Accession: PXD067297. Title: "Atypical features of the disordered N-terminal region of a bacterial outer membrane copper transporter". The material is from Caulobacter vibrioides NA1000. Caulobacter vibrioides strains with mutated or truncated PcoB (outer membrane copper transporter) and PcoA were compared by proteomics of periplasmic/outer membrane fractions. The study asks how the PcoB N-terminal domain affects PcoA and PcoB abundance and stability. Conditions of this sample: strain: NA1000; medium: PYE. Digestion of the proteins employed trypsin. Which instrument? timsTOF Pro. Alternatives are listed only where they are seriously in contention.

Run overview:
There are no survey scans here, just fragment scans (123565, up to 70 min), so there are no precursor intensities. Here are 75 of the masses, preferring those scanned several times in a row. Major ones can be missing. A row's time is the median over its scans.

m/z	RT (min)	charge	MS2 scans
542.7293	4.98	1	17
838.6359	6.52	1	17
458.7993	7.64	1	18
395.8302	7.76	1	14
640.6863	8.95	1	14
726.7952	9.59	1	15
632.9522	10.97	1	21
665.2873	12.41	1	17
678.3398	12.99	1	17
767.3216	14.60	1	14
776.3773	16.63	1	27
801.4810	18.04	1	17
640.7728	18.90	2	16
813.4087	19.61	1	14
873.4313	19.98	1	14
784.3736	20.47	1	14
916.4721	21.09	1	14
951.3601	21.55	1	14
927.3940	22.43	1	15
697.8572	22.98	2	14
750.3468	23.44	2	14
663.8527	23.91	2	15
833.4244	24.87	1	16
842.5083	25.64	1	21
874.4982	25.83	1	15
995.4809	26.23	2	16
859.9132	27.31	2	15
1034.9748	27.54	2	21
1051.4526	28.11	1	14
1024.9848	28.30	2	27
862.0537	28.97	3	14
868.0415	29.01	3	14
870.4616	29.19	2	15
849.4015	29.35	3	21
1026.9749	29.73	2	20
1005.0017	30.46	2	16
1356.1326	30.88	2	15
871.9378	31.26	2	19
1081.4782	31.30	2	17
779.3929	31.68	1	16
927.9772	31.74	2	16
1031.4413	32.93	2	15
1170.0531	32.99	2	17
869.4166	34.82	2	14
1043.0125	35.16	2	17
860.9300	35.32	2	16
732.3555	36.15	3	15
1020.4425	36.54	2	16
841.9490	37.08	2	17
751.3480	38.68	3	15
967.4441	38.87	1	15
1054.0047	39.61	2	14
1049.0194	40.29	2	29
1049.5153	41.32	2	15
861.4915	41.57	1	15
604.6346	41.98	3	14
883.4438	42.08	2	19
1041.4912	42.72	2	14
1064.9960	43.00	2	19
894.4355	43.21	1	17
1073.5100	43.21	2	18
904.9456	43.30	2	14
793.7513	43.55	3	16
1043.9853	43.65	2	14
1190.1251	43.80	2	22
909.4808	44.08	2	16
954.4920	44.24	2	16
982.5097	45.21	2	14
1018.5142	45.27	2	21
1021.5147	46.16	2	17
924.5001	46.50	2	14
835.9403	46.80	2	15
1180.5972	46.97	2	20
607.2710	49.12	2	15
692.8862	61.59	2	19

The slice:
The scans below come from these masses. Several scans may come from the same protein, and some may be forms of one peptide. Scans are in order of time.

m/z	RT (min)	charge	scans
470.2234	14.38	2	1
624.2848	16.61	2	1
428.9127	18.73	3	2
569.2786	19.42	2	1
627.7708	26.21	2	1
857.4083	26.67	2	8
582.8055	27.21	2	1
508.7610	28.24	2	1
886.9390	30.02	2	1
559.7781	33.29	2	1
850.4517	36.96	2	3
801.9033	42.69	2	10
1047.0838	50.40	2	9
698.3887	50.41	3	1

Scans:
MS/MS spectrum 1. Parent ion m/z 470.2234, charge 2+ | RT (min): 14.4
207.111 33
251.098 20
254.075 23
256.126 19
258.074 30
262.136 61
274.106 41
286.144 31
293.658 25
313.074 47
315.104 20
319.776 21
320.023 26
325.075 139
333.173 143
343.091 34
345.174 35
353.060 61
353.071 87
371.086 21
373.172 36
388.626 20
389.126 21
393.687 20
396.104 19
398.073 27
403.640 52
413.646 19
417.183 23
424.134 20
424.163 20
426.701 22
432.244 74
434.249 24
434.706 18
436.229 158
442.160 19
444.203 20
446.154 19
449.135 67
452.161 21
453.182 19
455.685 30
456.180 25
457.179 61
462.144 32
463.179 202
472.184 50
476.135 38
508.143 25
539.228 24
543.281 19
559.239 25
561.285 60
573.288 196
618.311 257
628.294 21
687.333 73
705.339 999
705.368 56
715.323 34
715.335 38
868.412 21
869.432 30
Candidate: AYSGEVADK
ID confidence: very high, 99%
Also possible: -
Annotation: y2 = 262.136 | y3 = 333.173 | y4 = 432.244 | y5 = 561.285 | y6 = 618.311 | y7 = 705.339 | y8 = 868.412 | y8(2+) = 434.706 | y5-H2O = 543.281 | y7-H2O = 687.333 | a2 = 207.111 | internal SGEV = 373.172

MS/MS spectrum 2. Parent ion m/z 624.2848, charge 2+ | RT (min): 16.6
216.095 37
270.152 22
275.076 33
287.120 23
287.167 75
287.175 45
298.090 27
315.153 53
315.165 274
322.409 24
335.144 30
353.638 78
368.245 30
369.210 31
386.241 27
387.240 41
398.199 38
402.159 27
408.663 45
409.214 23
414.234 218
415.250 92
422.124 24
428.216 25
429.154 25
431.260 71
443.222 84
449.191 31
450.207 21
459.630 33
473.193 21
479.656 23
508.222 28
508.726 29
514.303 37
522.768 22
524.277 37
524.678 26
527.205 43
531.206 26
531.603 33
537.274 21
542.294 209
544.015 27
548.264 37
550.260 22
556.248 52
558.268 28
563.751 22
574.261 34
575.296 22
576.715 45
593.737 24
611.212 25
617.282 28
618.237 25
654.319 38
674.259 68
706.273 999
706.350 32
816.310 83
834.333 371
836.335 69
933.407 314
Candidate: SGAVVQPC(cam)GGC(cam)R
ID confidence: very high, 99%
Also possible: -
Annotation: y2 = 335.144 | y4 = 449.191 | y6 = 706.273 | y6(2+) = 353.638 | y7 = 834.333 | y8 = 933.407 | b3 = 216.095 | b4 = 315.165 | b5 = 414.234 | b6 = 542.294 | y9-NH3(2+) = 508.222 | b6-H2O = 524.277 | a5 = 386.241 | y9-NH3(2+) 13C = 508.726

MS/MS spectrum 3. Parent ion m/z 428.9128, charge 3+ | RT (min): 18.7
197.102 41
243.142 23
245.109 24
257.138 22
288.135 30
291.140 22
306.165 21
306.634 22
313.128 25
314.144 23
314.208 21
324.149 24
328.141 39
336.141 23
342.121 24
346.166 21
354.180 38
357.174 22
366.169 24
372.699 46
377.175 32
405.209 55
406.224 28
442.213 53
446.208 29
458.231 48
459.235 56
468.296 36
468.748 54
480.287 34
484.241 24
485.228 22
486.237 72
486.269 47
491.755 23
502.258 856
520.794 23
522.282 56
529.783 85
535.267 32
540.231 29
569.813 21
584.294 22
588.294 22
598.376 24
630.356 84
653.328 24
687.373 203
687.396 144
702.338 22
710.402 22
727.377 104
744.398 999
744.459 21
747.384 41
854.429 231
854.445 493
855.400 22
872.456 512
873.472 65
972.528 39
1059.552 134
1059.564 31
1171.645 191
Candidate: IISVQGGKPTER
ID confidence: very high, 99%
Also possible: -
Annotation: y3 = 405.209 | y4 = 502.258 | y5 = 630.356 | y6 = 687.373 | y7 = 744.398 | y7(2+) = 372.699 | y8 = 872.456 | y9(2+) = 486.269 | y10(2+) = 529.783 | y11 = 1171.645 | b3 = 314.208 | y4-NH3 = 485.228 | y7-NH3 = 727.377 | y8-H2O = 854.445 | internal GGK = 243.142

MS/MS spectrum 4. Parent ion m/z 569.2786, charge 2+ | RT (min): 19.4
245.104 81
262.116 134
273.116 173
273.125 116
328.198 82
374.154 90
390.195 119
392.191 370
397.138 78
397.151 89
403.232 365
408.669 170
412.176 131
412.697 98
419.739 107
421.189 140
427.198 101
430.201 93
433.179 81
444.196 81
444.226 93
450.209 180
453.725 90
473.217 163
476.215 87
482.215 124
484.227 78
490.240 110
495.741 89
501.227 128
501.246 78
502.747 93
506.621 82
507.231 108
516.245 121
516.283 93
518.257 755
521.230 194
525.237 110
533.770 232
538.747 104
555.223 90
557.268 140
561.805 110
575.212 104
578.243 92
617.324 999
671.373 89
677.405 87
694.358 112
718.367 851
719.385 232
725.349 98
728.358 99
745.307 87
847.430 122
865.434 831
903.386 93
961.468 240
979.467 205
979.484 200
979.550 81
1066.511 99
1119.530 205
Candidate: ASNFTVDGQAK
ID confidence: very high, 99%
Also possible: -
Annotation: y4 = 403.232 | y5 = 518.257 | y6 = 617.324 | y7 = 718.367 | y8 = 865.434 | y9 = 979.484 | y9(2+) = 490.240 | y10 = 1066.511 | y10(2+) = 533.770 | b3 = 273.116 | b5 = 521.230 | y3-H2O = 328.198 | y5-NH3 = 501.227 | y8-H2O = 847.430 | y9-H2O = 961.468 | b9-NH3 = 903.386 | internal NF = 262.116

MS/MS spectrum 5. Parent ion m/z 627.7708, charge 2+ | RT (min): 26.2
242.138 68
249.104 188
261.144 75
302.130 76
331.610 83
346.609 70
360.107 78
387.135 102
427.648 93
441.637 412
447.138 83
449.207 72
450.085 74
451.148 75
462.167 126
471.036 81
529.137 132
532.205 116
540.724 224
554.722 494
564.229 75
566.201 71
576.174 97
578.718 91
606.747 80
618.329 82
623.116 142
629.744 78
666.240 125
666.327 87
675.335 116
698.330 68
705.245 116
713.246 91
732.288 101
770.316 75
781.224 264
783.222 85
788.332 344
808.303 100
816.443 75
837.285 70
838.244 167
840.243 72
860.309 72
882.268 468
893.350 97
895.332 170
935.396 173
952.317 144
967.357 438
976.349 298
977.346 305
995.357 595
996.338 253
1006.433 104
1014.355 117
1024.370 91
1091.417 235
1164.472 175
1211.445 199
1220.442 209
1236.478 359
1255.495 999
Candidate: VIESDEDFATE
ID confidence: moderate, 70%
Also possible: -
Annotation: y2 = 249.104 | b7 = 788.332 | b8 = 935.396 | b9 = 1006.433 | y3-H2O = 302.130 | y4-H2O = 449.207 | y5-H2O = 564.229 | y7-H2O = 808.303 | y8-H2O = 895.332 | y9-H2O = 1024.370 | b7-H2O = 770.316

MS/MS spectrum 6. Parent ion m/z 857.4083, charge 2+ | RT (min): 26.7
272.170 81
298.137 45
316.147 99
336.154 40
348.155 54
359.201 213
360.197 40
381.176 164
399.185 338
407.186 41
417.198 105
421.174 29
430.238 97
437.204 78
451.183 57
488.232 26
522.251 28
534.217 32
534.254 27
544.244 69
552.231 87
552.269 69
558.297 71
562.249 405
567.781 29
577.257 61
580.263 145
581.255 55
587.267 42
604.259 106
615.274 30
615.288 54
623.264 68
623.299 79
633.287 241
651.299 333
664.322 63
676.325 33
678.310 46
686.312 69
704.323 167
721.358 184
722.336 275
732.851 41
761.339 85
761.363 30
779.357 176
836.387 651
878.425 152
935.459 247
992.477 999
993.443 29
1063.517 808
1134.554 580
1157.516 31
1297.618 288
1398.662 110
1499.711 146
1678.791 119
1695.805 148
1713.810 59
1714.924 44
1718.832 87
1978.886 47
Candidate: DVTTYAAGVDYQASPR
ID confidence: very high, 99%
Also possible: -
Annotation: y2 = 272.170 | y3 = 359.201 | y4 = 430.238 | y5 = 558.297 | y6 = 721.358 | y7 = 836.387 | y8 = 935.459 | y9 = 992.477 | y10 = 1063.517 | y11 = 1134.554 | y11(2+) = 567.781 | y12 = 1297.618 | y13 = 1398.662 | y14 = 1499.711 | b3 = 316.147 | b4 = 417.198 | b5 = 580.263 | b6 = 651.299 | b7 = 722.336 | b8 = 779.357 | b9 = 878.425 | b10 = 993.443 | y9-NH3(2+) = 488.232 | b3-H2O = 298.137 | b4-H2O = 399.185 | b5-H2O = 562.249 | b6-H2O = 633.287 | b7-H2O = 704.323 | b8-H2O = 761.339 | a5 = 552.269 | a6 = 623.299 | prec = 1713.810 | internal TYA = 336.154 | internal TTYA = 437.204

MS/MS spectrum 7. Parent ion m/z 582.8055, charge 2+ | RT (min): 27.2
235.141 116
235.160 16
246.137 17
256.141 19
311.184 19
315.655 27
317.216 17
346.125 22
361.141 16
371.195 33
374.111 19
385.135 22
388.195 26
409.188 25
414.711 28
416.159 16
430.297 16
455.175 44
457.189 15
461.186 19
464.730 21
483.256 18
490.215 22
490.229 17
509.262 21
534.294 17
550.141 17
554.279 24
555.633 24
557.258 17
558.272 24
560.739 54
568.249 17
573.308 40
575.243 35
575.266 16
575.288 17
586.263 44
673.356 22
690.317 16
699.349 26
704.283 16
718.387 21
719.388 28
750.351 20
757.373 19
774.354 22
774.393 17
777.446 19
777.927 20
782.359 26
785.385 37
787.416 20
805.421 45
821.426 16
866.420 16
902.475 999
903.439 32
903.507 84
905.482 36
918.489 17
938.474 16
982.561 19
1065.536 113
Candidate: VYPSC(cam)AGLIGK
ID confidence: very high, 99%
Also possible: -
Annotation: y3 = 317.216 | y4 = 430.297 | y7 = 718.387 | y8 = 805.421 | y9 = 902.475 | y10 = 1065.536 | y8-H2O = 787.416 | a2 = 235.141 | internal PSC(cam)A = 416.159 | internal PSC(cam)AGL = 586.263

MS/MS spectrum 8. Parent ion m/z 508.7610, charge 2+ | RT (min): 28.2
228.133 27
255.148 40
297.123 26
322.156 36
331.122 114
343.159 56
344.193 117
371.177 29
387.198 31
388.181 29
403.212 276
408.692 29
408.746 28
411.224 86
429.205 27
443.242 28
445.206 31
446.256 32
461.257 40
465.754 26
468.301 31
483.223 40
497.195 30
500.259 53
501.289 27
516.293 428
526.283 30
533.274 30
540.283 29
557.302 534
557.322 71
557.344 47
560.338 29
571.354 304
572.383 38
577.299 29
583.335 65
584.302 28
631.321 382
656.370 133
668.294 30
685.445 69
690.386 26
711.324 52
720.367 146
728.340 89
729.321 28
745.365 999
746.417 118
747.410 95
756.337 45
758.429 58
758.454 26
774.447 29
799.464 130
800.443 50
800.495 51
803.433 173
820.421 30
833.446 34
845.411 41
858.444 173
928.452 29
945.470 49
Candidate: ASLNDLPMR
ID confidence: very high, 99%
Also possible: -
Annotation: y3 = 403.212 | y4 = 516.293 | y5 = 631.321 | y6 = 745.365 | y7 = 858.444 | y8 = 945.470 | y6-NH3 = 728.340 | y8-NH3 = 928.452 | b5-H2O = 483.223 | internal LN = 228.133 | internal LND = 343.159

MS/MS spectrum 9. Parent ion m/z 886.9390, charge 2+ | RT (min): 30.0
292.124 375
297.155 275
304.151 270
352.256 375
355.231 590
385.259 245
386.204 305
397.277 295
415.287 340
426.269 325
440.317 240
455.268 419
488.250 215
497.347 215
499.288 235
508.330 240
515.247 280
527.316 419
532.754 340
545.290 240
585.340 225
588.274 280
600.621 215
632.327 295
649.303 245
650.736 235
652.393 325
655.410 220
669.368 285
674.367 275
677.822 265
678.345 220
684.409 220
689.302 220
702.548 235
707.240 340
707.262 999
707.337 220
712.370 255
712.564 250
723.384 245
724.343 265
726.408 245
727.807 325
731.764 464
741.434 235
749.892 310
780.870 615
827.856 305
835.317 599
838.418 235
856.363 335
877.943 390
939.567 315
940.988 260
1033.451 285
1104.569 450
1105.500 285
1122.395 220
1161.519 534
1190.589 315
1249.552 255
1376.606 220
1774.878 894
Candidate: VLIAAGSGAVVQ(deam)PC(cam)GGC(cam)R
ID confidence: low, 40%
Also possible: -
Annotation: y7 = 835.317 | y9 = 1033.451 | y11 = 1161.519 | y14 = 1376.606 | y16(2+) = 780.870 | b4 = 397.277 | prec-H2O(2+) = 877.943

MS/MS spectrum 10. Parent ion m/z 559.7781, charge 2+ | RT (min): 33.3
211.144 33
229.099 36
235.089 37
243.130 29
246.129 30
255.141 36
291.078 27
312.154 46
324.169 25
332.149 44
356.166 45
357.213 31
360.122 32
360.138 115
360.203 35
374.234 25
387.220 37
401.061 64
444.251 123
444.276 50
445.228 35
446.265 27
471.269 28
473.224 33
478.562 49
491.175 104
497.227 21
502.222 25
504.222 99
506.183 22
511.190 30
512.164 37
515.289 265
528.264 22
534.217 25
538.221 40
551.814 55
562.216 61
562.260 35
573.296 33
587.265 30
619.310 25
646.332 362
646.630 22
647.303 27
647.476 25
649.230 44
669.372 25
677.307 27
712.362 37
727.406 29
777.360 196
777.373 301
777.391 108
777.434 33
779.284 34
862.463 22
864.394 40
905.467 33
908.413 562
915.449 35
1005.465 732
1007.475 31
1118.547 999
Candidate: LPMMMAAPTR
ID confidence: very high, 99%
Also possible: -
Annotation: y4 = 444.251 | y5 = 515.289 | y6 = 646.332 | y7 = 777.373 | y8 = 908.413 | y9 = 1005.465 | b2 = 211.144 | b4 = 473.224 | a4 = 445.228 | prec = 1118.547 | internal PM = 229.099 | internal PMM = 360.138 | internal PMMMA = 562.216

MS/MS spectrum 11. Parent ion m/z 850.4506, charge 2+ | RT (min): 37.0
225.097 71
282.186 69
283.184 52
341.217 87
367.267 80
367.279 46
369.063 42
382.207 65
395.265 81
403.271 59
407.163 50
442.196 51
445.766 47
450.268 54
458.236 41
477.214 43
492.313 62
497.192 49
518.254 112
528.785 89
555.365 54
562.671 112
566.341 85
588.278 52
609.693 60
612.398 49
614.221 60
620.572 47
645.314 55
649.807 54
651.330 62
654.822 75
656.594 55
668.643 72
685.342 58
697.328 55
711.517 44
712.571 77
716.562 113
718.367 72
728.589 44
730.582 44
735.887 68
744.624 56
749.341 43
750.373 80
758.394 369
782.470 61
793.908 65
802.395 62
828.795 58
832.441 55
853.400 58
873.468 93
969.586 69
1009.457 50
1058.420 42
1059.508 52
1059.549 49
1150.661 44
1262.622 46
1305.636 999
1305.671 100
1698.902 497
Candidate: LAPIPAASNFTVDGQAK
ID confidence: moderate, 75%
Also possible: -
Annotation: y5 = 518.254 | y7 = 718.367 | y13 = 1305.636 | y15(2+) = 758.394 | y16(2+) = 793.908 | b3 = 282.186 | b4 = 395.265 | b5 = 492.313 | a4 = 367.267 | internal PIPAA = 450.268 | internal PAASNF = 588.278

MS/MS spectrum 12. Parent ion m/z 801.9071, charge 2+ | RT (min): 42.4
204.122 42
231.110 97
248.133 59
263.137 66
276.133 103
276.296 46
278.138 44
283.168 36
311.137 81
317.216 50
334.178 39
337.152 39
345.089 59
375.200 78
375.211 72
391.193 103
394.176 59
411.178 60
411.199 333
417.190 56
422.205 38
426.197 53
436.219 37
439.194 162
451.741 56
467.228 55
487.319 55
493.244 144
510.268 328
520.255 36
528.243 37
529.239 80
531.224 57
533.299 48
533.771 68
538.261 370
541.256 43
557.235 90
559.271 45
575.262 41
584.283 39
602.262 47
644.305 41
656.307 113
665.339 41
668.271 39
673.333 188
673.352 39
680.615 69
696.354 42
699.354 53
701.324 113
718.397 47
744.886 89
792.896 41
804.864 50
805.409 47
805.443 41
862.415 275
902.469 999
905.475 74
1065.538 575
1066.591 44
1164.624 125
Against scan 7, this peptide measures about 438.20 Da heavier. The peaks in common include scan 7's y3, y7, y8, y9 and y10.
Candidate: GAFYVYPSC(cam)AGLIGK
ID confidence: very high, 99%
Also possible: -
Annotation: y3 = 317.216 | y5 = 487.319 | y7 = 718.397 | y8 = 805.409 | y9 = 902.469 | y9(2+) = 451.741 | y10 = 1065.538 | b3 = 276.133 | b4 = 439.194 | b5 = 538.261 | b6 = 701.324 | b5-H2O = 520.255 | a3 = 248.133 | a4 = 411.199 | a5 = 510.268 | a6 = 673.333 | prec-H2O(2+) = 792.896 | internal YV = 263.137 | internal FY = 311.137 | internal YVY = 426.197

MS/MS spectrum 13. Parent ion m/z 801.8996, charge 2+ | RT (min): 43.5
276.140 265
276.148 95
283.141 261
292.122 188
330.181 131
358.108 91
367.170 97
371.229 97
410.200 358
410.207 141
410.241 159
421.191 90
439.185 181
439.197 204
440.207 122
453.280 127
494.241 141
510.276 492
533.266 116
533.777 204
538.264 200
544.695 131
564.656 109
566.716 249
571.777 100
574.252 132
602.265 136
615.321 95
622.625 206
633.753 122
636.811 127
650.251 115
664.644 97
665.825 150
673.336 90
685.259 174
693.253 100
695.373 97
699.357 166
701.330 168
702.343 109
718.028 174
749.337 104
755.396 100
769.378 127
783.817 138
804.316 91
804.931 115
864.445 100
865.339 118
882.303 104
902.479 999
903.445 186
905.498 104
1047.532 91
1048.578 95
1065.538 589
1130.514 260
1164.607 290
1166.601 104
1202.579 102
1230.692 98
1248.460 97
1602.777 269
Same precursor as scan 12. The peaks in common include that scan's b4, b5, b6, y9 and y10.
Candidate: GAFYVYPSC(cam)AGLIGK
ID confidence: high, 85%
Also possible: -
Annotation: y9 = 902.479 | y10 = 1065.538 | y10(2+) = 533.266 | y11 = 1164.607 | b4 = 439.197 | b5 = 538.264 | b6 = 701.330 | y10-H2O = 1047.532 | b4-H2O = 421.191 | a6 = 673.336 | internal FYV = 410.207

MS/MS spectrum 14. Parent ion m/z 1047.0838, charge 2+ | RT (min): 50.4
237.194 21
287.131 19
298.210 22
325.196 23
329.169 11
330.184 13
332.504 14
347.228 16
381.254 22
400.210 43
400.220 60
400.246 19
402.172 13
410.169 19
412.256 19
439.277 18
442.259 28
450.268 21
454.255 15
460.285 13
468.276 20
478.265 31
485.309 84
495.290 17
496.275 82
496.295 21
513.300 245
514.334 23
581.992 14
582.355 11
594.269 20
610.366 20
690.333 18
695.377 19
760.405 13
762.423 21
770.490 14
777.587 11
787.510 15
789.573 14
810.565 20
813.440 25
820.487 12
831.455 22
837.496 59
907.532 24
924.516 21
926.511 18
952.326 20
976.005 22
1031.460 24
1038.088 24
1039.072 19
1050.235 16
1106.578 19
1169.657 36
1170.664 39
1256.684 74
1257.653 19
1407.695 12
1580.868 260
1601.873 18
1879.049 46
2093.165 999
Candidate: LTNALPNISPLQADGLQSLK
ID confidence: high, 90%
Also possible: -
Annotation: y3 = 347.228 | y7 = 760.405 | y8 = 831.455 | y11 = 1169.657 | y12 = 1256.684 | y15 = 1580.868 | y18 = 1879.049 | b4 = 400.220 | b5 = 513.300 | b6 = 610.366 | b8 = 837.496 | b9 = 924.516 | y8-H2O = 813.440 | b5-H2O = 495.290 | b5-NH3 = 496.275 | b16-NH3 = 1601.873 | a5 = 485.309 | prec-H2O(2+) = 1038.088 | prec = 2093.165 | y11 13C = 1170.664

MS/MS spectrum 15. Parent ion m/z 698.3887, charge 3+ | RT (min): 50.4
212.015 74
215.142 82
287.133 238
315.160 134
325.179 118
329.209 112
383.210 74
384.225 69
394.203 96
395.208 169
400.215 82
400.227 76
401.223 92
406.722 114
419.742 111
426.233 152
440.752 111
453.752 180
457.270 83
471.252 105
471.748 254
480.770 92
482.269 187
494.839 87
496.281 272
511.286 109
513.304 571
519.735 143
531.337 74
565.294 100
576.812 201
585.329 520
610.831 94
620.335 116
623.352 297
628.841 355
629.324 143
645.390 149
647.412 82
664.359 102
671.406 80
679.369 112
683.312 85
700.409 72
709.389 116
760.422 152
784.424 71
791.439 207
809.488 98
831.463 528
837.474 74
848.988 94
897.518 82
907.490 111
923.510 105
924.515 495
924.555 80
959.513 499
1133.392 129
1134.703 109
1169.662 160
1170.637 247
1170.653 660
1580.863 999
The same neutral mass as scan 14, at another charge and at about the same time. The peaks in common include that scan's b4, b5, b9, y7, y8, y11 and y15.
Candidate: LTNALPNISPLQADGLQSLK
ID confidence: high, 90%
Also possible: -
Annotation: y6 = 645.390 | y7 = 760.422 | y8 = 831.463 | y9 = 959.513 | y11 = 1169.662 | y11(2+) = 585.329 | y12(2+) = 628.841 | y15 = 1580.863 | b2 = 215.142 | b4 = 400.215 | b5 = 513.304 | b8 = 837.474 | b9 = 924.515 | y4-H2O = 457.270 | y9-H2O(2+) = 471.252 | y9-NH3(2+) = 471.748 | y11-NH3(2+) = 576.812 | y12-NH3(2+) = 620.335 | b5-NH3 = 496.281 | b9-NH3 = 907.490 | a8 = 809.488 | internal TNA = 287.133 | internal SPLQ = 426.233

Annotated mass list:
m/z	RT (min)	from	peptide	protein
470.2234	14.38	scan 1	AYSGEVADK	Long-chain fatty acid transport protein (A0A0H3CA13)
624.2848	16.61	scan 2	SGAVVQPC(cam)GGC(cam)R	Cytidine deaminase (A0A0H3CBF2)
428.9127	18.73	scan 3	IISVQGGKPTER	Cytidine deaminase (A0A0H3CBF2)
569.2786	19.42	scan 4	ASNFTVDGQAK	Long-chain fatty acid transport protein (A0A0H3CA13)
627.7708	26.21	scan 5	VIESDEDFATE (uncertain)	Aminotransferase (A0A0H3C8I0), if the peptide is right
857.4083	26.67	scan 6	DVTTYAAGVDYQASPR	Long-chain fatty acid transport protein (A0A0H3CA13)
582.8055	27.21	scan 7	VYPSC(cam)AGLIGK	Aminotransferase (A0A0H3C8I0)
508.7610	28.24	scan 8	ASLNDLPMR	2OG-Fe(II) oxygenase-related protein (A0A0H3CBX2)
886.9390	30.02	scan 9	VLIAAGSGAVVQ(deam)PC(cam)GGC(cam)R (only a guess)	Cytidine deaminase (A0A0H3CBF2), if the peptide is right
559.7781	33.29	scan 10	LPMMMAAPTR	2OG-Fe(II) oxygenase-related protein (A0A0H3CBX2)
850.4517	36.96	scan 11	LAPIPAASNFTVDGQAK (uncertain)	Long-chain fatty acid transport protein (A0A0H3CA13), if the peptide is right
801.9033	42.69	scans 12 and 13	GAFYVYPSC(cam)AGLIGK	Aminotransferase (A0A0H3C8I0)
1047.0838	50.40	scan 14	LTNALPNISPLQADGLQSLK	Long-chain fatty acid transport protein (A0A0H3CA13)
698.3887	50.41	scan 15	LTNALPNISPLQADGLQSLK	Long-chain fatty acid transport protein (A0A0H3CA13)

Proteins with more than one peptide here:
- Scans 1, 4, 6, 14 and 15: 4 peptides of Long-chain fatty acid transport protein (CCNA_02179, A0A0H3CA13). These scans cover residues 41-49, 193-212, 262-272 and 325-340 of its 432 residues. Scan 11 may belong here too.
- Scans 2 and 3: 2 peptides of Cytidine deaminase (CCNA_03107, A0A0H3CBF2). These scans cover residues 88-99 and 112-123 of its 140 residues. Scan 9 may belong here too.
- Scans 7, 12 and 13: 2 peptides of Aminotransferase (CCNA_01603, A0A0H3C8I0). These scans cover residues 322-336 of its 400 residues. Scan 5 may belong here too.
- Scans 8 and 10: 2 peptides of 2OG-Fe(II) oxygenase-related protein (CCNA_02972, A0A0H3CBX2). These scans cover residues 59-67 and 146-155 of its 206 residues.